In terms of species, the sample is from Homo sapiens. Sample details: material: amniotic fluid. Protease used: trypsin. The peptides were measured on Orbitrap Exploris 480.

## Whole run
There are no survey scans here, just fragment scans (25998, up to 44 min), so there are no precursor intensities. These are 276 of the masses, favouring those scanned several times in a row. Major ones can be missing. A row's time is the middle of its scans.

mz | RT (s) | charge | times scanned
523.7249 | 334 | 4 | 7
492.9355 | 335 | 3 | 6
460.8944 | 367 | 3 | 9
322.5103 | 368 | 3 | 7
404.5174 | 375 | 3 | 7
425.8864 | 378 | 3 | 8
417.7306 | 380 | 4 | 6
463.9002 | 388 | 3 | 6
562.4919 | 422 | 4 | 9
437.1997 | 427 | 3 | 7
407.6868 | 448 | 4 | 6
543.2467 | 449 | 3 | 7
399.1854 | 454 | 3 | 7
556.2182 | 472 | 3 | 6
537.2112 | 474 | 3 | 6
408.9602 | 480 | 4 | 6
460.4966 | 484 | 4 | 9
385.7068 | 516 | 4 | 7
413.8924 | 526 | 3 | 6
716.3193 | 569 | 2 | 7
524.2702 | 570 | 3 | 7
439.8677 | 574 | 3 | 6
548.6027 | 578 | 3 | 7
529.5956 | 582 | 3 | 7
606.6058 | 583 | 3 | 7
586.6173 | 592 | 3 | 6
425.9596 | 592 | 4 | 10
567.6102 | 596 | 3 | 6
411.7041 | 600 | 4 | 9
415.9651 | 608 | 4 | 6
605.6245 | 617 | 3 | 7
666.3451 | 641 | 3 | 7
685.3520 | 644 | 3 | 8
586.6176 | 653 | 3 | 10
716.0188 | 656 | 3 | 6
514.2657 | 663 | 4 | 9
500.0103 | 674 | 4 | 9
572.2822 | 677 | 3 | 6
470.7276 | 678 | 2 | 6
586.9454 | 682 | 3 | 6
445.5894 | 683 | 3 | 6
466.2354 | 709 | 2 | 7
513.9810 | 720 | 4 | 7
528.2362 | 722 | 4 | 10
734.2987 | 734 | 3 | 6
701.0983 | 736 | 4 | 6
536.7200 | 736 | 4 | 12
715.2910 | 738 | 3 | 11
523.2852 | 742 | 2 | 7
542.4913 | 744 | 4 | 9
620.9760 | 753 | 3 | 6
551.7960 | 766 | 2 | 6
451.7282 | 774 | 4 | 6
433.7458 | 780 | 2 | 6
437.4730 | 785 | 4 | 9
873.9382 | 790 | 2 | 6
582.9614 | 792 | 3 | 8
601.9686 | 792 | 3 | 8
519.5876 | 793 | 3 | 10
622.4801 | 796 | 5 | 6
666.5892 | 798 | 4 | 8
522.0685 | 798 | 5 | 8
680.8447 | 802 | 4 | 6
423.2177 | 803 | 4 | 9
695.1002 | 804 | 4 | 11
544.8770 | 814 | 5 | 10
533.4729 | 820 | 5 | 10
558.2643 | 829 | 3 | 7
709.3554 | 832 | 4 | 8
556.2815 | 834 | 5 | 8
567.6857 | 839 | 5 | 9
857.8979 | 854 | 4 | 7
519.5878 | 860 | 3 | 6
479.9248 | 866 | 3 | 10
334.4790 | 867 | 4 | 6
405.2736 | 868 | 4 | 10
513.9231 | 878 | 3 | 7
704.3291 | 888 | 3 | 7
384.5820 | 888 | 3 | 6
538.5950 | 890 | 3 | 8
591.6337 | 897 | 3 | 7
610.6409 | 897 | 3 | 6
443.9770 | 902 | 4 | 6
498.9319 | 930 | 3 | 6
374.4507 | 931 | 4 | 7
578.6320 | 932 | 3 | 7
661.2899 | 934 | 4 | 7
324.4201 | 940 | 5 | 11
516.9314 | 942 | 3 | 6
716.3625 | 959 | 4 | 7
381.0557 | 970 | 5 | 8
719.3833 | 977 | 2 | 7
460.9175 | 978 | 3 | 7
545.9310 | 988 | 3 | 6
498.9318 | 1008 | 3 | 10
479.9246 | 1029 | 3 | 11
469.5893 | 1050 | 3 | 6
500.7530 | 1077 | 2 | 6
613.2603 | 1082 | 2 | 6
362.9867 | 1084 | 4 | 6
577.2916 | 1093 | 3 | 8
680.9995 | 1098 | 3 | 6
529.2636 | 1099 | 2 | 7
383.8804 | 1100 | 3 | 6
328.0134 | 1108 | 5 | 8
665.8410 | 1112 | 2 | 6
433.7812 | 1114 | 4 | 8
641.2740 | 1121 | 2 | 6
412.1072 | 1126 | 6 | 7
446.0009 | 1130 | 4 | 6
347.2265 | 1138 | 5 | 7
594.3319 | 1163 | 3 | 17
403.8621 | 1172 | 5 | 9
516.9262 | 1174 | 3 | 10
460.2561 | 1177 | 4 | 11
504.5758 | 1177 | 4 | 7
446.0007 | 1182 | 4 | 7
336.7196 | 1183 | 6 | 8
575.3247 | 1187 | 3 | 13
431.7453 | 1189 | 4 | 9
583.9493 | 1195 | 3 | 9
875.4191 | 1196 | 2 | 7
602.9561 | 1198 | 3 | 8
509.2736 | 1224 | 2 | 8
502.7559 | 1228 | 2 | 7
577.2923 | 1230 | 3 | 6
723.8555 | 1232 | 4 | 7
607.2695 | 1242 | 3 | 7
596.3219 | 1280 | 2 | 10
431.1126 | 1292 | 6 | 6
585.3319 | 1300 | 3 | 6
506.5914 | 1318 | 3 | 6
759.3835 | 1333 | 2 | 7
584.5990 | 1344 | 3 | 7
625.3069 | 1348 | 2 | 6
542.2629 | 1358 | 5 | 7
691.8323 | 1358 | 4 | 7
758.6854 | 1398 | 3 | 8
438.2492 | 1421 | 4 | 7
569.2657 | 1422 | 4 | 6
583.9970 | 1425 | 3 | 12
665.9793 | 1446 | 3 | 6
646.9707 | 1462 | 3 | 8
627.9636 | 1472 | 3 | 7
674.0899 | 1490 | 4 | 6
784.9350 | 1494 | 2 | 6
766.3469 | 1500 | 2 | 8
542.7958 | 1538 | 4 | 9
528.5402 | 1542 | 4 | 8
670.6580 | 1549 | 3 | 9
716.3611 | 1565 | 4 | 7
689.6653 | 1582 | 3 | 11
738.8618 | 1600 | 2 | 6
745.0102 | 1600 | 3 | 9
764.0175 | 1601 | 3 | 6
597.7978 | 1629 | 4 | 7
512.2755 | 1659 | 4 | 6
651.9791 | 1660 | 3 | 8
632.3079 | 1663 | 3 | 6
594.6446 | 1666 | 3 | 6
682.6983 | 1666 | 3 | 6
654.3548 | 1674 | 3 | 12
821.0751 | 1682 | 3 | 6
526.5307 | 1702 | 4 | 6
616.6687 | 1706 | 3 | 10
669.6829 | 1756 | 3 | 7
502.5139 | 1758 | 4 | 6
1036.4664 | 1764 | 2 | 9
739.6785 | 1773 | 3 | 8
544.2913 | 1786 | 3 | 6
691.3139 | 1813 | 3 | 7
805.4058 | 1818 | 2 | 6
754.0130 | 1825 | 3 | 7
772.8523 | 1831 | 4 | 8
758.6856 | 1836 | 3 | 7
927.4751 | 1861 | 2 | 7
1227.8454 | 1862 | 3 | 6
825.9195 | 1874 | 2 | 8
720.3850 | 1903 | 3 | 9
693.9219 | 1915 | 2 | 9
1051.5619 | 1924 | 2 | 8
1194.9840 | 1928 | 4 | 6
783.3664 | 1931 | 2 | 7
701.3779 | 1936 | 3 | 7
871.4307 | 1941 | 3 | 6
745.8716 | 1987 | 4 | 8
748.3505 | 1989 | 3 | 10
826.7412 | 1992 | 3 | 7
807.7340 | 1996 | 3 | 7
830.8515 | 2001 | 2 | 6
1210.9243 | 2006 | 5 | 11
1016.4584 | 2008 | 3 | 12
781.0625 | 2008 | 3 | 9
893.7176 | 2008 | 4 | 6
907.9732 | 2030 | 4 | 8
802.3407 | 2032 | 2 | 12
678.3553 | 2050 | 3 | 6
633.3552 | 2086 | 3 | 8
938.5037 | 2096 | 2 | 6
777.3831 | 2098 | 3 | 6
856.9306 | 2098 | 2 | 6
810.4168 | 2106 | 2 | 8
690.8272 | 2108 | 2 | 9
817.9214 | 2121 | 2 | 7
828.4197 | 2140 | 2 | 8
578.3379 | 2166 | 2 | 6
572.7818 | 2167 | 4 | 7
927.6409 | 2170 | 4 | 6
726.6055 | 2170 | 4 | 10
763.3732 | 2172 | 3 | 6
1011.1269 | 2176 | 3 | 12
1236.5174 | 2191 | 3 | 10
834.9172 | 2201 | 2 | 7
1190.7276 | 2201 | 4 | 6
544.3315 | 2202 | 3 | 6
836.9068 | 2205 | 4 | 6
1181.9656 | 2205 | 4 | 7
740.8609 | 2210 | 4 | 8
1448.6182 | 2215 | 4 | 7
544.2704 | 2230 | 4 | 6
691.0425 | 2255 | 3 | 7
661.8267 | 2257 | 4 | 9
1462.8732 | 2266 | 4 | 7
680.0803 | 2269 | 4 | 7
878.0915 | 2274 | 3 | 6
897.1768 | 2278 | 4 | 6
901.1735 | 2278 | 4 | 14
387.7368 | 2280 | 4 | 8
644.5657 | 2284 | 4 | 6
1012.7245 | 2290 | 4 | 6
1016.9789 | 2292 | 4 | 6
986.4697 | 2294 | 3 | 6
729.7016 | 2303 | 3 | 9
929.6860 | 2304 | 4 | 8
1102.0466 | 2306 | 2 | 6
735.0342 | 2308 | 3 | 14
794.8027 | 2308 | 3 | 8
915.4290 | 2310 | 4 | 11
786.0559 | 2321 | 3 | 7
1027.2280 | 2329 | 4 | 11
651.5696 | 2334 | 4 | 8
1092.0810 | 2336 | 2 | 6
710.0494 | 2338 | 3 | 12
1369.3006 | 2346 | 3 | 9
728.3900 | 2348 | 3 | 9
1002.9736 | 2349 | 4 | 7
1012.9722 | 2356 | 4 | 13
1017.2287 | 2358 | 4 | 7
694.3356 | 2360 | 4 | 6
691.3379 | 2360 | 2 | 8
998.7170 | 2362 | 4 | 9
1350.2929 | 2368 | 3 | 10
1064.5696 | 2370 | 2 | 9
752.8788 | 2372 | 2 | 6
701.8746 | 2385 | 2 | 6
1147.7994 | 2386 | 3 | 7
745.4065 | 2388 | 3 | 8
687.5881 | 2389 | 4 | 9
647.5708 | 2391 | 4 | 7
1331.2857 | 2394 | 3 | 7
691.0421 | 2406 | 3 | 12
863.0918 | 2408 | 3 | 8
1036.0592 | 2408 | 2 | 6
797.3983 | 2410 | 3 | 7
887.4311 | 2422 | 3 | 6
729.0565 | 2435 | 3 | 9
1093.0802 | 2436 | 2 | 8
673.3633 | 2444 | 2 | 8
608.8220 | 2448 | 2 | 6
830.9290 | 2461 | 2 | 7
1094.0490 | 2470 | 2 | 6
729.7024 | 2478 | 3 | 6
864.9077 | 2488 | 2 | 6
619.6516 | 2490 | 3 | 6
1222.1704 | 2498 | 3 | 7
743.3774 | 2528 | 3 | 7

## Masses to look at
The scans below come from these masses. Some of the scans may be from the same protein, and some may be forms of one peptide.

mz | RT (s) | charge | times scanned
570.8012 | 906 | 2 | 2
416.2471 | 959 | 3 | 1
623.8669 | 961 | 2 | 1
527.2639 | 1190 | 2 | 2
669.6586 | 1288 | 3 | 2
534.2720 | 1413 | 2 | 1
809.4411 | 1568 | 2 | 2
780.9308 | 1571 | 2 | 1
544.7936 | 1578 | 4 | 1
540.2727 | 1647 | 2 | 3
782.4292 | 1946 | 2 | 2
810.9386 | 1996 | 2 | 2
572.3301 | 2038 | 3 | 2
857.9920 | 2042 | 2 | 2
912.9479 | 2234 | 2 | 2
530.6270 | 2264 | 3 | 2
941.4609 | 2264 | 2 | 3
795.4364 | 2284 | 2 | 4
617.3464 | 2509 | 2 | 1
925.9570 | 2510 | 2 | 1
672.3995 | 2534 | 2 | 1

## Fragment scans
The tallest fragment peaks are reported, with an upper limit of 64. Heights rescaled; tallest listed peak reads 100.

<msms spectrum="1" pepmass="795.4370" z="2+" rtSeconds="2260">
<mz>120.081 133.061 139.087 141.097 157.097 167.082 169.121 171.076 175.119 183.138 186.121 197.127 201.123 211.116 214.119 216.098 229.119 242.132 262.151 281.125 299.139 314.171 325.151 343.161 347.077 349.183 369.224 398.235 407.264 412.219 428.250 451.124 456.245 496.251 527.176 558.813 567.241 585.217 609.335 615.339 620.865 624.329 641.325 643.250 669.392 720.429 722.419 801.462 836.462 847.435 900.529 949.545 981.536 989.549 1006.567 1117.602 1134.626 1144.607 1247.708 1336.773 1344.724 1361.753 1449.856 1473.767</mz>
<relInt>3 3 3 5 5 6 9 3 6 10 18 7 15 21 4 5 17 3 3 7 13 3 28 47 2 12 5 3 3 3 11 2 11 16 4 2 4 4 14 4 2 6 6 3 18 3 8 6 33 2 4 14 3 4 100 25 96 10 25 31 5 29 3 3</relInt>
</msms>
Potential peptides: {"[+26.0157]-TTNIQGINLLFSSR": 0.85, "another sequence or form": 0.15}
Source protein: Complement C4-B (C4B, P0C0L5) (or a close relative)
Labelled peaks: 120.081 immonium F; 175.119 y1+; 201.123 a2+; 216.098 int(TN); 229.119 b2+; 262.151 y2+; 325.151 b3-H2O+; 343.161 b3+; 349.183 y3+; 428.250 a4+; 456.245 b4+; 496.251 y4+; 558.813 y10-H2O++; 609.335 y5+; 641.325 b6+; 722.419 y6+; 836.462 y7+; 949.545 y8+; 981.536 b9+; 989.549 y9-NH3+; 1006.567 y9+; 1117.602 y10-NH3+; 1134.626 y10+; 1247.708 y11+; 1344.724 y12-NH3+; 1361.753 y12+

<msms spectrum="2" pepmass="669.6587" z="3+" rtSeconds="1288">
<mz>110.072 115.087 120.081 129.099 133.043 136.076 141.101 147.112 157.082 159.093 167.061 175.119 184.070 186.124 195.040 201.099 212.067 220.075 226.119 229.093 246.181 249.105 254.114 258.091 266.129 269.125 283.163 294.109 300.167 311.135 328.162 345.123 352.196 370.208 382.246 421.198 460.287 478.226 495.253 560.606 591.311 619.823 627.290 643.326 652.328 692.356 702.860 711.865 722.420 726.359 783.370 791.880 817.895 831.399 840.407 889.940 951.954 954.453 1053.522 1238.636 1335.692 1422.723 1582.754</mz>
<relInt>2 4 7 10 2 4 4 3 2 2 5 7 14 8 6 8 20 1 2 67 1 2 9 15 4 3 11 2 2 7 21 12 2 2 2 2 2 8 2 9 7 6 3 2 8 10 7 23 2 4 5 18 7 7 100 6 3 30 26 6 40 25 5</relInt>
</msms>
Potential peptides: {"NNVPC[+57.0215]SPK[+57.0215]VDFTLSSER": 0.75, "another sequence or form": 0.25}
Source protein: Complement C4-B (C4B, P0C0L5) (or a close relative), if the peptide is right
Labelled peaks: 120.081 immonium F; 133.043 immonium C(cam); 175.119 y1+; 201.099 a2+; 212.067 b2-NH3+; 229.093 b2+; 258.091 int(PC[+57.0215]); 300.167 a3+; 311.135 b3-NH3+; 328.162 b3+; 345.123 int(PC[+57.0215]S); 352.196 int(SPK[+57.0215]-H2O); 370.208 int(SPK[+57.0215]); 382.246 int(PK[+57.0215]V); 478.226 y4+; 560.606 y14+++; 591.311 y5+; 619.823 y10++; 627.290 int(PC[+57.0215]SPK[+57.0215]); 692.356 y6+; 702.860 y12-H2O++; 711.865 y12++; 726.359 int(PC[+57.0215]SPK[+57.0215]V); 783.370 y13-NH3++; 791.880 y13++; 831.399 y14-H2O++; 840.407 y14++; 889.940 y15++; 954.453 b8+; 1053.522 b9+; 1238.636 y10+; 1335.692 y11+; 1422.723 y12+; 1582.754 y13+

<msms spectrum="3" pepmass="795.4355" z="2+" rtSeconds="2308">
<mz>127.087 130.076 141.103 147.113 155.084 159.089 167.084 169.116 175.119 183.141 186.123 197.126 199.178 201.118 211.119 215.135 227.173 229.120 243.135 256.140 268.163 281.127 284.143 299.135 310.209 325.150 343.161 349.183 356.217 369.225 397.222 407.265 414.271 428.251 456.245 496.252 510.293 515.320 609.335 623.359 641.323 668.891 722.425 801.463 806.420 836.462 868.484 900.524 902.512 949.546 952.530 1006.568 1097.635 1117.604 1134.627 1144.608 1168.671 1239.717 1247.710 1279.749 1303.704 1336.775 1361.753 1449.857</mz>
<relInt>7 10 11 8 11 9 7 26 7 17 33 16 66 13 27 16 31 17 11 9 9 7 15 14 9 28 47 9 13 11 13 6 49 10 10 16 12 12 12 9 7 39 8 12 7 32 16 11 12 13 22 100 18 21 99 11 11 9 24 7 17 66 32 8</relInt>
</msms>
Same precursor as scan 1. Recurring here: scan 1's y5+, y6+, y7+, y8+, y9+, y10+, y11+ and y12+.
Potential peptides: {"[+26.0157]-TTNIQGINLLFSSR": 0.80, "another sequence or form": 0.20}
Source protein: Complement C4-B (C4B, P0C0L5) (or a close relative), if the peptide is right
Labelled peaks: 175.119 y1+; 229.120 b2+; 325.150 b3-H2O+; 343.161 b3+; 349.183 y3+; 428.251 a4+; 456.245 b4+; 496.252 y4+; 609.335 y5+; 641.323 b6+; 722.425 y6+; 836.462 y7+; 949.546 y8+; 1006.568 y9+; 1117.604 y10-NH3+; 1134.627 y10+; 1247.710 y11+; 1361.753 y12+

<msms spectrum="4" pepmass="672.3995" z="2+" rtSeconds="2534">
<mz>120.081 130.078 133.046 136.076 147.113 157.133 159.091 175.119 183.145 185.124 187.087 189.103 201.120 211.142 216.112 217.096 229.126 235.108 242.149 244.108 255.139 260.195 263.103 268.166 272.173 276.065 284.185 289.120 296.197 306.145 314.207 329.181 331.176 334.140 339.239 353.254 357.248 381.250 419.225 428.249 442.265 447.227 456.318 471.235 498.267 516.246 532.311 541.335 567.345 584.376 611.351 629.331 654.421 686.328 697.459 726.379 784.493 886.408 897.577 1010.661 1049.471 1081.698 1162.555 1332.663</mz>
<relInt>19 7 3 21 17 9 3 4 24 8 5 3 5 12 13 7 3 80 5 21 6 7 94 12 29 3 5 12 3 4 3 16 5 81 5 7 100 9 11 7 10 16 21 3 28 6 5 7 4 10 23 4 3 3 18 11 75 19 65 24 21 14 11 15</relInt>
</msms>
Potential peptides: {"DFALLSLQVPLK": 0.99}
Source protein: Complement C4-B (C4B, P0C0L5) (or a close relative)
Labelled peaks: 120.081 immonium F; 147.113 y1+; 211.142 int(PL); 235.108 a2+; 242.149 int(LQ); 260.195 y2+; 263.103 b2+; 296.197 int(LLS-H2O); 306.145 a3+; 314.207 int(LLS); 329.181 int(SLQ); 334.140 b3+; 339.239 y3-H2O+; 357.248 y3+; 428.249 int(SLQV); 442.265 int(LSLQ); 447.227 b4+; 456.318 y4+; 567.345 y5-NH3+; 584.376 y5+; 629.331 b6-H2O+; 697.459 y6+; 784.493 y7+; 897.577 y8+; 1010.661 y9+; 1081.698 y10+

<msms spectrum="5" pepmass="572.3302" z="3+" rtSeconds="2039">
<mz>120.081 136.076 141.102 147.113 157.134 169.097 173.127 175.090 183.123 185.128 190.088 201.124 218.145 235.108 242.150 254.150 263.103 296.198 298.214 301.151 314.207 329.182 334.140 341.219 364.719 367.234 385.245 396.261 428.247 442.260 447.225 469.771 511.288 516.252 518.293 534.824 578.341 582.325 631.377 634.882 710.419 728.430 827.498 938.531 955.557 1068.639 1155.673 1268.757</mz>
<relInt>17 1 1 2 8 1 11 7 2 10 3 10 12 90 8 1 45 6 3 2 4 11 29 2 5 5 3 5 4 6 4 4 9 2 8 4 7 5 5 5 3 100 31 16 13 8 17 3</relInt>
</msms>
Compared with scan 4, the neutral mass is about 371.18 Da heavier. Shared peaks include scan 4's b2+, b3+, b4+ and y1+. Moved by the same mass: scan 4's y2+ to 631.377 (y5+ here), y3+ to 728.430 (y6+ here), y4+ to 827.498 (y7+ here), y5+ to 955.557 (y8+ here), y6+ to 1068.639 (y9+ here).
Potential peptides: {"DFALLSLQVPLK[+57.0215]DAK": 0.60, "DFALLSLQVPLKD[+57.0215]AK": 0.10, "another sequence or form": 0.30}
The site of the modification is ambiguous.
Source protein: Complement C4-B (C4B, P0C0L5) (or a close relative), if the peptide is right
Labelled peaks for the first candidate: 120.081 immonium F; 147.113 y1+; 157.134 int(AL-CO); 185.128 int(AL); 201.124 y2-NH3+; 235.108 a2+; 242.150 int(LQ); 263.103 b2+; 296.198 int(LLS-H2O); 298.214 int(ALL); 301.151 int(K[+57.0215]D); 314.207 int(LLS); 329.182 int(SLQ); 334.140 b3+; 341.219 int(LQV); 364.719 y6++; 385.245 int(ALLS); 396.261 int(PLK[+57.0215]); 428.247 int(SLQV); 447.225 b4+; 469.771 y8-NH3++; 511.288 int(PLK[+57.0215]D); 518.293 y4+; 534.824 y9++; 578.341 y10++; 582.325 int(PLK[+57.0215]DA); 631.377 y5+; 634.882 y11++; 710.419 y6-H2O+; 728.430 y6+; 827.498 y7+; 938.531 y8-NH3+; 955.557 y8+; 1068.639 y9+; 1155.673 y10+; 1268.757 y11+

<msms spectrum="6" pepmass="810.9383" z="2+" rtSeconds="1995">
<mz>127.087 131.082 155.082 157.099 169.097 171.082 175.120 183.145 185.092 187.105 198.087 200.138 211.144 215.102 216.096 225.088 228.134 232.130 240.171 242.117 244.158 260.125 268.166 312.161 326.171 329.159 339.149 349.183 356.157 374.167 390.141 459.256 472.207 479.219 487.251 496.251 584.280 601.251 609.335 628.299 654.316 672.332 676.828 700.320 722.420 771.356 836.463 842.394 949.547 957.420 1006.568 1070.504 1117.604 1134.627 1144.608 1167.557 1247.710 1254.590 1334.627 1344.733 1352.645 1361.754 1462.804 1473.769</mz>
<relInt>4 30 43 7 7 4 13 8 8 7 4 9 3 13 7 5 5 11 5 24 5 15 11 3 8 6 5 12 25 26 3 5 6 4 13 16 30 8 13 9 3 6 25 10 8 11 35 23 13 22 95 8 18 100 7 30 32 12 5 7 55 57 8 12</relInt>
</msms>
Relative to scan 1, this peptide measures about 31.00 Da heavier. Recurring here: scan 1's y5+, y6+, y7+, y8+, y9+, y10+, y11+ and y12+. Moved by the same mass: that scan's b2+ to 260.125, b3+ to 374.167, b4+ to 487.251, b6+ to 672.332.
Potential peptides: {"[+57.0215]-TTNIQGINLLFSSR": 0.80, "another sequence or form": 0.20}
Source protein: Complement C4-B (C4B, P0C0L5) (or a close relative), if the peptide is right
Labelled peaks: 131.082 a1+; 175.120 y1+; 198.087 int(TN-H2O); 200.138 int(NI-CO); 216.096 int(TN); 228.134 int(NI); 232.130 a2+; 242.117 b2-H2O+; 260.125 b2+; 349.183 y3+; 356.157 b3-H2O+; 374.167 b3+; 459.256 a4+; 487.251 b4+; 496.251 y4+; 609.335 y5+; 654.316 b6-H2O+; 672.332 b6+; 722.420 y6+; 836.463 y7+; 949.547 y8+; 1006.568 y9+; 1117.604 y10-NH3+; 1134.627 y10+; 1247.710 y11+; 1344.733 y12-NH3+; 1361.754 y12+; 1462.804 y13+

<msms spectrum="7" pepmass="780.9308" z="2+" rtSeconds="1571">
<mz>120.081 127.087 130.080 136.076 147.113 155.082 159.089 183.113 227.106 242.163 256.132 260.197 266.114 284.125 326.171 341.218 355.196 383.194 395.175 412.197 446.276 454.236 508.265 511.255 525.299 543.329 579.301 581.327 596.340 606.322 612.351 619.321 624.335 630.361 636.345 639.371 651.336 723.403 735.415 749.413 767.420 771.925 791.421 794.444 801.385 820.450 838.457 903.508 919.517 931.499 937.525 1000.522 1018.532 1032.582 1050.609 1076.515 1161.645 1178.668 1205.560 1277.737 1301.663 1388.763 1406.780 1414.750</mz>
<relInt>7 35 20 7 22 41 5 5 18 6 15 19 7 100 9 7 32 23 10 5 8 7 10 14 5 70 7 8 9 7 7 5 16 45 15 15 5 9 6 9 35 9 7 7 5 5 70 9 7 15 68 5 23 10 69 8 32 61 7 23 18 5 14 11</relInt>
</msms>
Potential peptides: {"GPEVQLVAHSPWLK": 0.99}
Source protein: Complement C4-B (C4B, P0C0L5) (or a close relative)
Labelled peaks: 127.087 a2+; 147.113 y1+; 155.082 b2+; 256.132 a3+; 260.197 y2+; 266.114 b3-H2O+; 284.125 b3+; 326.171 int(PEV); 341.218 int(VQL); 355.196 a4+; 383.194 b4+; 446.276 y3+; 511.255 b5+; 543.329 y4+; 581.327 y10-NH3++; 596.340 a6+; 606.322 b6-H2O+; 612.351 y5-H2O+; 624.335 b6+; 630.361 y5+; 639.371 y11++; 651.336 b12++; 723.403 b7+; 749.413 y6-H2O+; 767.420 y6+; 771.925 precursor-H2O++; 794.444 b8+; 820.450 y7-H2O+; 838.457 y7+; 903.508 a9+; 919.517 y8-H2O+; 931.499 b9+; 937.525 y8+; 1000.522 b10-H2O+; 1018.532 b10+; 1050.609 y9+; 1161.645 y10-NH3+; 1178.668 y10+; 1277.737 y11+; 1301.663 b12+; 1388.763 y12-H2O+; 1406.780 y12+; 1414.750 b13+

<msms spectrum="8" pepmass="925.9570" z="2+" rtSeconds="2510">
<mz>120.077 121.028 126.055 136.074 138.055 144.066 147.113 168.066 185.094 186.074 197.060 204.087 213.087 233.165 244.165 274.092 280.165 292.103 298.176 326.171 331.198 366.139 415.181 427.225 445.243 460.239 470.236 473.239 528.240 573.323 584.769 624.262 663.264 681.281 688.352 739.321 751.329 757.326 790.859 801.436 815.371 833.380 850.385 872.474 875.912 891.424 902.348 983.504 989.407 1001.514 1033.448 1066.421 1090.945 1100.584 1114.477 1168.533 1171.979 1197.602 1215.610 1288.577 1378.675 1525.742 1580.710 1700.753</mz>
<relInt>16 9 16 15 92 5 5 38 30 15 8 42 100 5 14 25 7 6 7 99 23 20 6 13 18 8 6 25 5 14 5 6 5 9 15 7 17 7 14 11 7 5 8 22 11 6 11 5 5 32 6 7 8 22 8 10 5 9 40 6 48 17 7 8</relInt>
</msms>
Potential peptides: {"[+26.0157]-ADLFYDVEALDLESPK": 0.85, "another sequence or form": 0.15}
Source protein: Histidine-rich glycoprotein (HRG, P04196)
Labelled peaks: 136.074 immonium Y; 147.113 y1+; 185.094 a2+; 213.087 b2+; 244.165 y2+; 298.176 a3+; 326.171 b3+; 331.198 y3+; 415.181 int(DVEA); 445.243 a4+; 460.239 y4+; 473.239 b4+; 573.323 y5+; 688.352 y6+; 751.329 b6+; 801.436 y7+; 872.474 y8+; 983.504 y9-H2O+; 1001.514 y9+; 1100.584 y10+; 1197.602 y11-H2O+; 1215.610 y11+; 1378.675 y12+; 1525.742 y13+

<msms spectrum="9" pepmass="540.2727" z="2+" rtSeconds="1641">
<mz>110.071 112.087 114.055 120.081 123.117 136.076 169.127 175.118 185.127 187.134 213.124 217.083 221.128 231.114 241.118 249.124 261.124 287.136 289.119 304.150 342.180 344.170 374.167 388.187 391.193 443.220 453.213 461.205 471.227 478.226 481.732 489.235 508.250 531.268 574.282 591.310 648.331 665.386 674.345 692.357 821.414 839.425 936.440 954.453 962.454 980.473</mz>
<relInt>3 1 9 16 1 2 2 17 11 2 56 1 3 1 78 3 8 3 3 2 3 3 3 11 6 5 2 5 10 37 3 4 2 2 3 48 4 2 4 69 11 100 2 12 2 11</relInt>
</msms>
Potential peptides: {"[+26.0157]-VDFTLSSER": 0.85, "another sequence or form": 0.15}
Source protein: Complement C4-B (C4B, P0C0L5) (or a close relative)
Labelled peaks: 112.087 immonium R-NH3; 120.081 immonium F; 175.118 y1+; 213.124 a2+; 217.083 int(SE); 221.128 int(FT-CO); 231.114 int(FT-H2O); 241.118 b2+; 249.124 int(FT); 287.136 y2-NH3+; 374.167 y3-NH3+; 388.187 b3+; 391.193 y3+; 471.227 b4-H2O+; 478.226 y4+; 489.235 b4+; 531.268 precursor-H2O++; 574.282 y5-NH3+; 591.310 y5+; 674.345 y6-H2O+; 692.357 y6+; 821.414 y7-H2O+; 839.425 y7+; 936.440 y8-H2O+; 954.453 y8+

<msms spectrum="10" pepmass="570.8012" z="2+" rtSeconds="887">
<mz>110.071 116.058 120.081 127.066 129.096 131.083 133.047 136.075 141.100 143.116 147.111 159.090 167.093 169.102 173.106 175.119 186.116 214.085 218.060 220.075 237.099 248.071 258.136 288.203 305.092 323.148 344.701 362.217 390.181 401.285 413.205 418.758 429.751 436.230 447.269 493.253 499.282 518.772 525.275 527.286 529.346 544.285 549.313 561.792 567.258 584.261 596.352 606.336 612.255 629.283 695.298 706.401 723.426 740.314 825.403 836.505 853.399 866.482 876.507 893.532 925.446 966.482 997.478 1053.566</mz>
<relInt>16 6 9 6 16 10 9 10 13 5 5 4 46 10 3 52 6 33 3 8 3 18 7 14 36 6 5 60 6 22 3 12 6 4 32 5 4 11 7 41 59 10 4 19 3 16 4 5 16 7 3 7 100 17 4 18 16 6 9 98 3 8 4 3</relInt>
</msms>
Potential peptides: {"SC[+57.0215]GLH[+57.0215]QLLR": 0.90}
Source protein: Complement C4-B (C4B, P0C0L5) (or a close relative)
Labelled peaks: 110.071 immonium H; 175.119 y1+; 218.060 int(C[+57.0215]G); 220.075 a2+; 248.071 b2+; 288.203 y2+; 305.092 b3+; 323.148 int(H[+57.0215]Q); 362.217 y5++; 401.285 y3+; 418.758 y6++; 436.230 int(LH[+57.0215]Q); 447.269 y7++; 493.253 int(GLH[+57.0215]Q); 518.772 y8-NH3++; 527.286 y8++; 529.346 y4+; 549.313 int(LH[+57.0215]QL); 561.792 precursor-H2O++; 584.261 a5+; 612.255 b5+; 706.401 y5-NH3+; 723.426 y5+; 740.314 b6+; 825.403 a7+; 836.505 y6+; 853.399 b7+; 876.507 y7-NH3+; 893.532 y7+; 966.482 b8+; 1053.566 y8+

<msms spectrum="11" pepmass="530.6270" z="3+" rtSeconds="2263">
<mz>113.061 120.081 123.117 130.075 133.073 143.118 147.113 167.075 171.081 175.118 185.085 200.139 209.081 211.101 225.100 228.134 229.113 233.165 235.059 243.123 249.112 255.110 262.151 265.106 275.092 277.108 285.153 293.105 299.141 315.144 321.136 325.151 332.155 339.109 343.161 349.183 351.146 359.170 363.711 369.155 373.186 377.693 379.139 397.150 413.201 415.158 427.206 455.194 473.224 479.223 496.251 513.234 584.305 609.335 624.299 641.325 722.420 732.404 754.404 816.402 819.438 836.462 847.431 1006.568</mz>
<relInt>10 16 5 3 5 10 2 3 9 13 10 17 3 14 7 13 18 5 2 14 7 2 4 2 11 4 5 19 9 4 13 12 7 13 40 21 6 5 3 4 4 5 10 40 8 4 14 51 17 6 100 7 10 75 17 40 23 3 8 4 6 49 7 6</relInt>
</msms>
The same neutral mass as scan 1, at another charge and at about the same time. Recurring here: scan 1's y1+, y2+, y3+, y4+, y5+, y6+, y7+ and y9+.
Potential peptides: {"[+26.0157]-TTNIQGINLLFSSR": 0.85, "another sequence or form": 0.15}
Source protein: Complement C4-B (C4B, P0C0L5) (or a close relative)
Labelled peaks: 120.081 immonium F; 175.118 y1+; 200.139 int(NI-CO); 228.134 int(NI); 262.151 y2+; 285.153 int(GIN); 325.151 b3-H2O+; 332.155 y3-NH3+; 343.161 b3+; 349.183 y3+; 479.223 y4-NH3+; 496.251 y4+; 584.305 b5+; 609.335 y5+; 624.299 b6-NH3+; 641.325 b6+; 722.420 y6+; 754.404 b7+; 819.438 y7-NH3+; 836.462 y7+; 1006.568 y9+

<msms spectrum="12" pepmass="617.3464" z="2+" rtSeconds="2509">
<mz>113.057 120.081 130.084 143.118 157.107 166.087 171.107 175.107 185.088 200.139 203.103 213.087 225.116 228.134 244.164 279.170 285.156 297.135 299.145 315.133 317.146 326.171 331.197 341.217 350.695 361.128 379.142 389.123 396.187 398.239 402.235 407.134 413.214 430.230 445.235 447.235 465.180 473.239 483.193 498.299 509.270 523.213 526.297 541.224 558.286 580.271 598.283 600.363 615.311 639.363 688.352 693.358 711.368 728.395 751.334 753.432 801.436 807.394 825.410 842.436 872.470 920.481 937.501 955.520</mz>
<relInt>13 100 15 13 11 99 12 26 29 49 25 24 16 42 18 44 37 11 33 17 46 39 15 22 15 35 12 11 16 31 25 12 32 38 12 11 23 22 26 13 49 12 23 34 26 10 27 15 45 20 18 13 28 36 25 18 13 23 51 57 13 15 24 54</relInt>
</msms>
Potential peptides: {"TTNIQGINLLF": 0.99}
Source protein: Complement C4-B (C4B, P0C0L5) (or a close relative)
Labelled peaks: 120.081 immonium F; 166.087 y1+; 175.107 a2+; 200.139 int(NI-CO); 203.103 b2+; 228.134 int(NI); 279.170 y2+; 285.156 int(GIN); 317.146 b3+; 341.217 int(INL); 398.239 int(GINL); 402.235 a4+; 413.214 int(NIQG); 430.230 b4+; 558.286 b5+; 598.283 b6-NH3+; 615.311 b6+; 711.368 b7-NH3+; 728.395 b7+; 825.410 b8-NH3+; 842.436 b8+; 955.520 b9+

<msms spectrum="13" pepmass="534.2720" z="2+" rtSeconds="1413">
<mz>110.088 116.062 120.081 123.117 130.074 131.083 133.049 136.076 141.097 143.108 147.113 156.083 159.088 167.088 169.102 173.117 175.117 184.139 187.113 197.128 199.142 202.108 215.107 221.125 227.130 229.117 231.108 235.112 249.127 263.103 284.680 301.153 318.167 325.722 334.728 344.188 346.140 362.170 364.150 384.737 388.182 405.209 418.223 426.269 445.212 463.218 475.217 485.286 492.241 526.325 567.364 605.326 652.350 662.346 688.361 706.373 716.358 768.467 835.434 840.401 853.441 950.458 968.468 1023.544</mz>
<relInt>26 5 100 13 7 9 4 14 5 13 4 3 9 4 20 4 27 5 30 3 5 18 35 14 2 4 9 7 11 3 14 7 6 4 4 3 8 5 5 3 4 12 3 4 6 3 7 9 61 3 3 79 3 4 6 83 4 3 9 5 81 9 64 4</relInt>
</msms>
Potential peptides: {"VDFTLSSE[+14.0157]R": 0.90}
Source protein: Complement C4-B (C4B, P0C0L5) (or a close relative)
Labelled peaks: 120.081 immonium F; 175.117 y1+; 263.103 int(DF); 301.153 y2-NH3+; 346.140 int(DFT-H2O); 362.170 b3+; 364.150 int(DFT); 388.182 y3-NH3+; 405.209 y3+; 418.223 y7-H2O++; 445.212 b4-H2O+; 463.218 b4+; 475.217 y4-NH3+; 492.241 y4+; 605.326 y5+; 688.361 y6-H2O+; 706.373 y6+; 835.434 y7-H2O+; 853.441 y7+; 950.458 y8-H2O+; 968.468 y8+

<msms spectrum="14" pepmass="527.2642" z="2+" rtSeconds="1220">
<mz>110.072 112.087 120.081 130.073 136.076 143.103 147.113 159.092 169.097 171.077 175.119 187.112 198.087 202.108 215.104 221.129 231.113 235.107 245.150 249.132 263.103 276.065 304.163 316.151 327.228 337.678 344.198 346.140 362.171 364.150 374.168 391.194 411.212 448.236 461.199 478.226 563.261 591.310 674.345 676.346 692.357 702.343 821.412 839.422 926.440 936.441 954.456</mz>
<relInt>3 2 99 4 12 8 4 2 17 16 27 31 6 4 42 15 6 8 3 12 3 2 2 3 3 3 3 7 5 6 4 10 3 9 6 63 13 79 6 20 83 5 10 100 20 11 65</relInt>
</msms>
Relative to scan 13, the neutral mass is about 14.02 Da lighter. Recurring here: that scan's b3+ and y1+. Moved by the same mass: that scan's y3+ to 391.194, y4+ to 478.226, y5+ to 591.310, y6+ to 692.357, y7+ to 839.422.
Potential peptides: {"VDFTLSSER": 0.99}
Source protein: Complement C4-B (C4B, P0C0L5) (or a close relative)
Labelled peaks: 112.087 immonium R-NH3; 120.081 immonium F; 175.119 y1+; 215.104 b2+; 235.107 int(DF-CO); 263.103 int(DF); 304.163 y2+; 337.678 y6-H2O++; 346.140 int(DFT-H2O); 362.171 b3+; 364.150 int(DFT); 374.168 y3-NH3+; 391.194 y3+; 411.212 y7-H2O++; 461.199 y4-NH3+; 478.226 y4+; 591.310 y5+; 674.345 y6-H2O+; 692.357 y6+; 821.412 y7-H2O+; 839.422 y7+; 936.441 y8-H2O+; 954.456 y8+

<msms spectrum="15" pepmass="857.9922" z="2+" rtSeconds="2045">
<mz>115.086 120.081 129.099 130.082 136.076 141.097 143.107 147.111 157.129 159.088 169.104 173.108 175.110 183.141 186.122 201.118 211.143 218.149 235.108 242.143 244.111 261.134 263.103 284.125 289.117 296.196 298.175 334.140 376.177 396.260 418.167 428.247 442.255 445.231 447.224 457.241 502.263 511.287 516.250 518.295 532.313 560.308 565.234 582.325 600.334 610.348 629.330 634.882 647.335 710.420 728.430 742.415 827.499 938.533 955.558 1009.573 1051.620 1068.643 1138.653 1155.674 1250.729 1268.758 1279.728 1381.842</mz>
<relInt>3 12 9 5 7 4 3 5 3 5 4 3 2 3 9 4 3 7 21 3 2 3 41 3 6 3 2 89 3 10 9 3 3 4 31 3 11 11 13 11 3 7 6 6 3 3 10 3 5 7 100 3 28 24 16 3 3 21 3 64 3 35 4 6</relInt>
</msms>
Against scan 4, the neutral mass is about 371.19 Da heavier. Recurring here: scan 4's b2+, b3+, b4+ and y1+. Moved by the same mass: scan 4's y3+ to 728.430 (y6+ here), y4+ to 827.499 (y7+ here), y5+ to 955.558 (y8+ here), y6+ to 1068.643 (y9+ here), y7+ to 1155.674 (y10+ here).
Potential peptides: {"DFALLSLQVPLK[+57.0215]DAK": 0.60, "DFALLSLQVPLKD[+57.0215]AK": 0.15, "another sequence or form": 0.25}
The site of the modification is ambiguous.
Source protein: Complement C4-B (C4B, P0C0L5) (or a close relative), if the peptide is right
Labelled peaks for the first candidate: 120.081 immonium F; 147.111 y1+; 211.143 int(PL); 218.149 y2+; 235.108 a2+; 263.103 b2+; 334.140 b3+; 396.260 int(PLK[+57.0215]); 447.224 b4+; 511.287 int(PLK[+57.0215]D); 518.295 y4+; 532.313 a5+; 560.308 b5+; 582.325 int(PLK[+57.0215]DA); 629.330 b6-H2O+; 634.882 y11++; 647.335 b6+; 710.420 y6-H2O+; 728.430 y6+; 742.415 b7-H2O+; 827.499 y7+; 938.533 y8-NH3+; 955.558 y8+; 1051.620 y9-NH3+; 1068.643 y9+; 1138.653 y10-NH3+; 1155.674 y10+; 1268.758 y11+; 1381.842 y12+

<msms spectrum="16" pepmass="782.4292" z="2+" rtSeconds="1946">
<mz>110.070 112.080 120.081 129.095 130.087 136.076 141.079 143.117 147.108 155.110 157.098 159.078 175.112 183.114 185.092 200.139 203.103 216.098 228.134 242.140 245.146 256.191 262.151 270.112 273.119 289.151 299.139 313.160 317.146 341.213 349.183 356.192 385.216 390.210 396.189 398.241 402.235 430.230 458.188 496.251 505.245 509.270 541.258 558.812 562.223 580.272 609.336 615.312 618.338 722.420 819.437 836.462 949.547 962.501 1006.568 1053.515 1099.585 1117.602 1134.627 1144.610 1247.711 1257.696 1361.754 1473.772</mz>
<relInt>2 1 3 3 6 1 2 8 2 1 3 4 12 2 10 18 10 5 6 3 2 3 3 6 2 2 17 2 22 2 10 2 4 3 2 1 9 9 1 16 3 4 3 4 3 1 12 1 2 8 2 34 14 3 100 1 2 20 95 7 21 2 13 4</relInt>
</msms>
Relative to scan 11, this peptide measures about 26.02 Da lighter. Recurring here: that scan's y2+, y3+, y4+, y5+, y6+, y7+ and y9+. Shifted by that mass: that scan's b3+ to 317.146, b6+ to 615.312.
Potential peptides: {"TTNIQGINLLFSSR": 0.99}
Source protein: Complement C4-B (C4B, P0C0L5) (or a close relative)
Labelled peaks: 120.081 immonium F; 185.092 b2-H2O+; 200.139 int(NI-CO); 203.103 b2+; 216.098 int(TN); 228.134 int(NI); 262.151 y2+; 289.151 a3+; 299.139 b3-H2O+; 317.146 b3+; 349.183 y3+; 356.192 int(NIQ); 398.241 int(GINL); 402.235 a4+; 430.230 b4+; 496.251 y4+; 541.258 b5-NH3+; 558.812 y10-H2O++; 609.336 y5+; 615.312 b6+; 722.420 y6+; 819.437 y7-NH3+; 836.462 y7+; 949.547 y8+; 1006.568 y9+; 1117.602 y10-NH3+; 1134.627 y10+; 1247.711 y11+; 1361.754 y12+

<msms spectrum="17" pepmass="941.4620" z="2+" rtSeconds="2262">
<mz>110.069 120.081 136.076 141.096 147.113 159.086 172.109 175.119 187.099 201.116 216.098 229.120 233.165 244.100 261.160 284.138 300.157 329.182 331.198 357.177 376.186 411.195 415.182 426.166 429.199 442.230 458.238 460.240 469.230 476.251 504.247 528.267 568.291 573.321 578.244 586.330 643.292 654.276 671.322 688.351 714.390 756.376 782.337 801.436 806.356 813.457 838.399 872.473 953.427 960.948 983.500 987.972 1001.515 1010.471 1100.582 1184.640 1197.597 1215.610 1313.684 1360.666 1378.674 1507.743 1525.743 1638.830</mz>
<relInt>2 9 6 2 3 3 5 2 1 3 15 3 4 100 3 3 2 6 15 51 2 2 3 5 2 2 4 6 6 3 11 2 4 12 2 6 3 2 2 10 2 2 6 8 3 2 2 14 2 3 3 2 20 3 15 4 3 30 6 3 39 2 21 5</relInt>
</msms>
Relative to scan 8, this peptide measures about 31.01 Da heavier. Shared peaks include scan 8's y6+, y7+, y8+, y9+, y10+, y11+, y12+ and y13+. Shifted by that mass: that scan's b3+ to 357.177, b4+ to 504.247, b6+ to 782.337.
Potential peptides: {"[+57.0215]-ADLFYDVEALDLESPK": 0.65, "AD[+57.0215]LFYDVEALDLESPK": 0.05, "another sequence or form": 0.30}
The site of the modification is ambiguous.
Source protein: Histidine-rich glycoprotein (HRG, P04196), if the peptide is right
Labelled peaks for the first candidate: 120.081 immonium F; 136.076 immonium Y; 147.113 y1+; 216.098 a2+; 229.120 int(DL); 233.165 int(LF-CO); 261.160 int(LF); 300.157 int(VEA); 329.182 a3+; 331.198 y3+; 357.177 b3+; 376.186 int(DLF); 415.182 int(DVEA); 426.166 int(FYD); 429.199 int(EALD); 442.230 y4-H2O+; 460.240 y4+; 476.251 a4+; 504.247 b4+; 573.321 y5+; 671.322 y6-NH3+; 688.351 y6+; 782.337 b6+; 801.436 y7+; 872.473 y8+; 983.500 y9-H2O+; 1001.515 y9+; 1100.582 y10+; 1197.597 y11-H2O+; 1215.610 y11+; 1360.666 y12-H2O+; 1378.674 y12+; 1507.743 y13-H2O+; 1525.743 y13+; 1638.830 y14+

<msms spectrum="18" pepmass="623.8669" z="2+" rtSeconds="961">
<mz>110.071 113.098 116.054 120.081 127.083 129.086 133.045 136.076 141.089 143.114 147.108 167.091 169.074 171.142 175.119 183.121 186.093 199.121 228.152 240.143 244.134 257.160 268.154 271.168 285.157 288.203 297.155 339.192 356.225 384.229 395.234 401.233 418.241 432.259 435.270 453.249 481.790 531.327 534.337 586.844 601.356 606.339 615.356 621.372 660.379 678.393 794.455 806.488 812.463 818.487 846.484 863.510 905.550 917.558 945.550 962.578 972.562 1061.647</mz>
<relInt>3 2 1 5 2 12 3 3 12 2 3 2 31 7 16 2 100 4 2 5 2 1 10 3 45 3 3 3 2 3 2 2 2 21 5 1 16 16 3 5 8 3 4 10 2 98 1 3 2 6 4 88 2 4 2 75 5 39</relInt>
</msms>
Potential peptides: {"GQVVK[+57.0215]GSVFLR": 0.90}
Source protein: Complement C4-B (C4B, P0C0L5) (or a close relative)
Labelled peaks: 120.081 immonium F; 175.119 y1+; 257.160 a3+; 285.157 b3+; 288.203 y2+; 384.229 b4+; 418.241 y3-NH3+; 432.259 y7++; 435.270 y3+; 481.790 y8++; 531.327 y9++; 534.337 y4+; 586.844 y10-NH3++; 615.356 precursor-NH3++; 621.372 y5+; 660.379 y6-H2O+; 678.393 y6+; 794.455 b8-H2O+; 812.463 b8+; 846.484 y7-NH3+; 863.510 y7+; 945.550 y8-NH3+; 962.578 y8+; 1061.647 y9+

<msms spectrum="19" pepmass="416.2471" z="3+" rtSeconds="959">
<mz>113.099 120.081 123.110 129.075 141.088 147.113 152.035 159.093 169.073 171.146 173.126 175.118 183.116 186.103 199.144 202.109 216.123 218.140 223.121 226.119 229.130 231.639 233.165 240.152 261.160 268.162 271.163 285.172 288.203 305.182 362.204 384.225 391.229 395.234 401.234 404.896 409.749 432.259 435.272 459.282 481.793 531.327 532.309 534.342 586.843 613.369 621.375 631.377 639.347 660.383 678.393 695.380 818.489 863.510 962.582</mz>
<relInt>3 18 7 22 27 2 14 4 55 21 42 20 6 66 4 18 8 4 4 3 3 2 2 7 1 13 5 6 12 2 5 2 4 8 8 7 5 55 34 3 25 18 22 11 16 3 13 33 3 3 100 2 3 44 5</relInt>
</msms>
Same neutral mass as scan 18, in a different charge state and at about the same time. The peaks in common include that scan's y4+, y5+, y6+, y7+, y7++, y8+, y8++ and y9++.
Potential peptides: {"GQVVK[+57.0215]GSVFLR": 0.90}
Source protein: Complement C4-B (C4B, P0C0L5) (or a close relative)
Labelled peaks: 120.081 immonium F; 175.118 y1+; 199.144 int(VV); 218.140 y3++; 233.165 int(FL-CO); 261.160 int(FL); 285.172 b5++; 288.203 y2+; 384.225 b4+; 432.259 y7++; 435.272 y3+; 481.793 y8++; 531.327 y9++; 534.342 y4+; 586.843 y10-NH3++; 621.375 y5+; 660.383 y6-H2O+; 678.393 y6+; 695.380 b7-H2O+; 863.510 y7+; 962.582 y8+

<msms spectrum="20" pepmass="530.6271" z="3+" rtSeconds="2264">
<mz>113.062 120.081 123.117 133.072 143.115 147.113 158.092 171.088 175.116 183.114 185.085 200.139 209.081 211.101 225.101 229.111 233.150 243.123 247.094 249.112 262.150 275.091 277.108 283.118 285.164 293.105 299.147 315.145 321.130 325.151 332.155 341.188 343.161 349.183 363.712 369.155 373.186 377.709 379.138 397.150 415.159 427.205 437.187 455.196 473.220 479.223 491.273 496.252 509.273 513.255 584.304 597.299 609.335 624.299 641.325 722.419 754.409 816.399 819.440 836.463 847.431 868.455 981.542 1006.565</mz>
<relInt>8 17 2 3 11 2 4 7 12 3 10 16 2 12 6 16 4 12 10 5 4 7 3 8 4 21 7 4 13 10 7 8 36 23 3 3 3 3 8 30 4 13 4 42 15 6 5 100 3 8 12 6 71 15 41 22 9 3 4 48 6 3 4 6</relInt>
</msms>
Same neutral mass as scan 1, in a different charge state and at about the same time. Recurring here: that scan's b9+, y2+, y3+, y4+, y5+, y6+, y7+ and y9+.
Potential peptides: {"[+26.0157]-TTNIQGINLLFSSR": 0.85, "another sequence or form": 0.15}
Source protein: Complement C4-B (C4B, P0C0L5) (or a close relative)
Labelled peaks: 120.081 immonium F; 158.092 y1-NH3+; 262.150 y2+; 325.151 b3-H2O+; 332.155 y3-NH3+; 343.161 b3+; 349.183 y3+; 479.223 y4-NH3+; 496.252 y4+; 584.304 b5+; 609.335 y5+; 624.299 b6-NH3+; 641.325 b6+; 722.419 y6+; 754.409 b7+; 819.440 y7-NH3+; 836.463 y7+; 868.455 b8+; 981.542 b9+; 1006.565 y9+

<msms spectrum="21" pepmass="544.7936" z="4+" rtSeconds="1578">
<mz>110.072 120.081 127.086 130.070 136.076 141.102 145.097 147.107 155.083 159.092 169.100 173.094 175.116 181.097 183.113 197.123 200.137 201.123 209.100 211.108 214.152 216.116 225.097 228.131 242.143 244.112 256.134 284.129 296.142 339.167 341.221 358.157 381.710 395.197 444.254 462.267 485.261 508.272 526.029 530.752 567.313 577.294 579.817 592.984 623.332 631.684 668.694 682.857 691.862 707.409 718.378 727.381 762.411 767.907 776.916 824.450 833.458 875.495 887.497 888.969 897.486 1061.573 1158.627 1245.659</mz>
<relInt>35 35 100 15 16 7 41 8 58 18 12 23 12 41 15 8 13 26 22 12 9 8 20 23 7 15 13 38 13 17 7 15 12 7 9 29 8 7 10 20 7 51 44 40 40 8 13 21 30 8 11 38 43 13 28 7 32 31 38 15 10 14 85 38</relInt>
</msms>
Against scan 7, the neutral mass is about 615.30 Da heavier. Shared peaks include scan 7's b2+. Shifted by that mass: scan 7's y1+ to 762.411 (y6+ here), y2+ to 875.495 (y7+ here), y3+ to 1061.573 (y8+ here), y4+ to 1158.627 (y9+ here), y5+ to 1245.659 (y10+ here).
Potential peptides: {"GPEVQLVAHSPWLK[+57.0215]DSLSR": 0.90}
Source protein: Complement C4-B (C4B, P0C0L5) (or a close relative)
Labelled peaks: 110.072 immonium H; 127.086 a2+; 155.083 b2+; 159.092 immonium W; 183.113 int(SL-H2O); 201.123 int(SL); 225.097 int(HS); 341.221 int(VQL); 381.710 y6++; 444.254 y4-H2O+; 462.267 y4+; 485.261 y12+++; 567.313 int(PEVQL); 577.294 y5+; 579.817 y9++; 623.332 y10++; 631.684 y16+++; 682.857 y11-H2O++; 691.862 y11++; 718.378 y12-H2O++; 727.381 y12++; 762.411 y6+; 767.907 y13-H2O++; 776.916 y13++; 824.450 y14-H2O++; 833.458 y14++; 875.495 y7+; 888.969 y15-NH3++; 897.486 y15++; 1061.573 y8+; 1158.627 y9+; 1245.659 y10+

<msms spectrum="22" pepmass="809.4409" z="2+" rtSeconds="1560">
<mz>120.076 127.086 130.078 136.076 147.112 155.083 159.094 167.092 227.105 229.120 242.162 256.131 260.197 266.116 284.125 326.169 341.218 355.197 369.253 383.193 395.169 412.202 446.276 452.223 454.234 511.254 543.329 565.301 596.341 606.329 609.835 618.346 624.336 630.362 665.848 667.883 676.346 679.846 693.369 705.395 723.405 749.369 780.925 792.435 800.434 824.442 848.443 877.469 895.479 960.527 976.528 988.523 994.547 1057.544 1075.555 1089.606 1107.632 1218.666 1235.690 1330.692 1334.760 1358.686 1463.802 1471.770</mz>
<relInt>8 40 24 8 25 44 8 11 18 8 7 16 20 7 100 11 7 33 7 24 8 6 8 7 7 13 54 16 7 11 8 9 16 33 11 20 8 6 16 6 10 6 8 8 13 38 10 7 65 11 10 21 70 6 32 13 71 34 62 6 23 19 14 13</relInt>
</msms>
Against scan 7, the neutral mass is about 57.02 Da heavier. Recurring here: that scan's b5+, b6+, b7+, y1+, y2+, y3+, y4+ and y5+. Shifted by that mass, divided by the ion's charge: that scan's b9+ to 988.523, b10+ to 1075.555, b12+ to 1358.686, b12++ to 679.846, b13+ to 1471.770.
Potential peptides: {"GPEVQLVAH[+57.0215]SPWLK": 0.90}
Source protein: Complement C4-B (C4B, P0C0L5) (or a close relative)
Labelled peaks: 127.086 a2+; 147.112 y1+; 155.083 b2+; 159.094 immonium W; 227.105 int(PE); 229.120 int(EV); 256.131 a3+; 260.197 y2+; 266.116 b3-H2O+; 284.125 b3+; 326.169 int(PEV); 341.218 int(VQL); 355.197 a4+; 383.193 b4+; 446.276 y3+; 452.223 int(VAH[+57.0215]S); 511.254 b5+; 543.329 y4+; 596.341 a6+; 606.329 b6-H2O+; 609.835 y10-NH3++; 618.346 y10++; 624.336 b6+; 630.362 y5+; 667.883 y11++; 679.846 b12++; 705.395 b7-H2O+; 723.405 b7+; 780.925 y13++; 800.434 precursor-H2O++; 824.442 y6+; 877.469 y7-H2O+; 895.479 y7+; 960.527 a9+; 976.528 y8-H2O+; 988.523 b9+; 994.547 y8+; 1057.544 b10-H2O+; 1075.555 b10+; 1107.632 y9+; 1218.666 y10-NH3+; 1235.690 y10+; 1330.692 a12+; 1334.760 y11+; 1358.686 b12+; 1463.802 y12+; 1471.770 b13+

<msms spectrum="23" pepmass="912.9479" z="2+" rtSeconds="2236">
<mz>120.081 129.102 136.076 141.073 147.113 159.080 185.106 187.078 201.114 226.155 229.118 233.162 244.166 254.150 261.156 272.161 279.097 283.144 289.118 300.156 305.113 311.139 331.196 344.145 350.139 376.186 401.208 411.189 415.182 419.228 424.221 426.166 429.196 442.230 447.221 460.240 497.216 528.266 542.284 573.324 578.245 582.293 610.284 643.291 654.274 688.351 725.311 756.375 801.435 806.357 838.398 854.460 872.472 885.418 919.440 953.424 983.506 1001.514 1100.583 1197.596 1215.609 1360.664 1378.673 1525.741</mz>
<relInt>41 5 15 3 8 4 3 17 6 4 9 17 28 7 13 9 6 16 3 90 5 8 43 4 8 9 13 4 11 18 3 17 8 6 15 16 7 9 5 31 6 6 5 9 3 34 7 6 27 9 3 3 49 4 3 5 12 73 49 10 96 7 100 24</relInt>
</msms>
Relative to scan 8, the neutral mass is about 26.02 Da lighter. The peaks in common include that scan's y6+, y7+, y8+, y9+, y10+, y11+, y12+ and y13+. Shifted by that mass: that scan's b3+ to 300.156, b4+ to 447.221, b6+ to 725.311.
Potential peptides: {"ADLFYDVEALDLESPK": 0.99}
Source protein: Histidine-rich glycoprotein (HRG, P04196)
Labelled peaks: 120.081 immonium F; 129.102 y1-H2O+; 136.076 immonium Y; 147.113 y1+; 226.155 y2-H2O+; 229.118 int(DL); 244.166 y2+; 272.161 a3+; 279.097 int(YD); 283.144 int(FY-CO); 300.156 b3+; 311.139 int(FY); 331.196 y3+; 344.145 int(DVE); 376.186 int(DLF); 415.182 int(DVEA); 419.228 a4+; 424.221 int(LFY); 426.166 int(FYD); 429.196 int(EALD); 442.230 y4-H2O+; 447.221 b4+; 460.240 y4+; 542.284 y10-NH3++; 573.324 y5+; 582.293 a5+; 610.284 b5+; 688.351 y6+; 725.311 b6+; 801.435 y7+; 854.460 y8-H2O+; 872.472 y8+; 953.424 b8+; 983.506 y9-H2O+; 1001.514 y9+; 1100.583 y10+; 1197.596 y11-H2O+; 1215.609 y11+; 1360.664 y12-H2O+; 1378.673 y12+; 1525.741 y13+

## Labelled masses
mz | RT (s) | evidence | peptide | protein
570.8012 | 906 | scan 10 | SC[+57.0215]GLH[+57.0215]QLLR | C4B (or a close relative)
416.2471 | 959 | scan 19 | GQVVK[+57.0215]GSVFLR | C4B (or a close relative)
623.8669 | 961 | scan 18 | GQVVK[+57.0215]GSVFLR | C4B (or a close relative)
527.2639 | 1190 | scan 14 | VDFTLSSER | C4B (or a close relative)
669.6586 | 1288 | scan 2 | NNVPC[+57.0215]SPK[+57.0215]VDFTLSSER (uncertain) | C4B (or a close relative), if the peptide is right
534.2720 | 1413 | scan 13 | VDFTLSSE[+14.0157]R | C4B (or a close relative)
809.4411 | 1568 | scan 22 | GPEVQLVAH[+57.0215]SPWLK | C4B (or a close relative)
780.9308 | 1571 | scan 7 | GPEVQLVAHSPWLK | C4B (or a close relative)
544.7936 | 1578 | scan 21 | GPEVQLVAHSPWLK[+57.0215]DSLSR | C4B (or a close relative)
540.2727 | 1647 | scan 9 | [+26.0157]-VDFTLSSER | C4B (or a close relative)
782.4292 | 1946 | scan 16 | TTNIQGINLLFSSR | C4B (or a close relative)
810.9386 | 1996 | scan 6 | [+57.0215]-TTNIQGINLLFSSR (uncertain) | C4B (or a close relative), if the peptide is right
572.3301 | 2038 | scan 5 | DFALLSLQVPLK[+57.0215]DAK (uncertain) | C4B (or a close relative), if the peptide is right
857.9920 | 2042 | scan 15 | DFALLSLQVPLK[+57.0215]DAK (uncertain) | C4B (or a close relative), if the peptide is right
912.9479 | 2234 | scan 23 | ADLFYDVEALDLESPK | HRG
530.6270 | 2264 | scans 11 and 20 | [+26.0157]-TTNIQGINLLFSSR | C4B (or a close relative)
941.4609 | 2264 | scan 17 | [+57.0215]-ADLFYDVEALDLESPK (uncertain) | HRG, if the peptide is right
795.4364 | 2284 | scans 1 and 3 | [+26.0157]-TTNIQGINLLFSSR | C4B (or a close relative)
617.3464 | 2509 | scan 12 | TTNIQGINLLF | C4B (or a close relative)
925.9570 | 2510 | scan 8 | [+26.0157]-ADLFYDVEALDLESPK | HRG
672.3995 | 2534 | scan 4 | DFALLSLQVPLK | C4B (or a close relative)

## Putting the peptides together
- Scans 1, 4, 7, 9, 10, 11, 12, 13, 14, 16, 18, 19, 20, 21 and 22: 8 peptides of Complement C4-B (C4B, P0C0L5). These scans cover residues 49-59, 72-92 and 96-137 of its 1744 residues. Each could also come from a close relative. Scans 2, 3, 5, 6 and 15 may belong here too.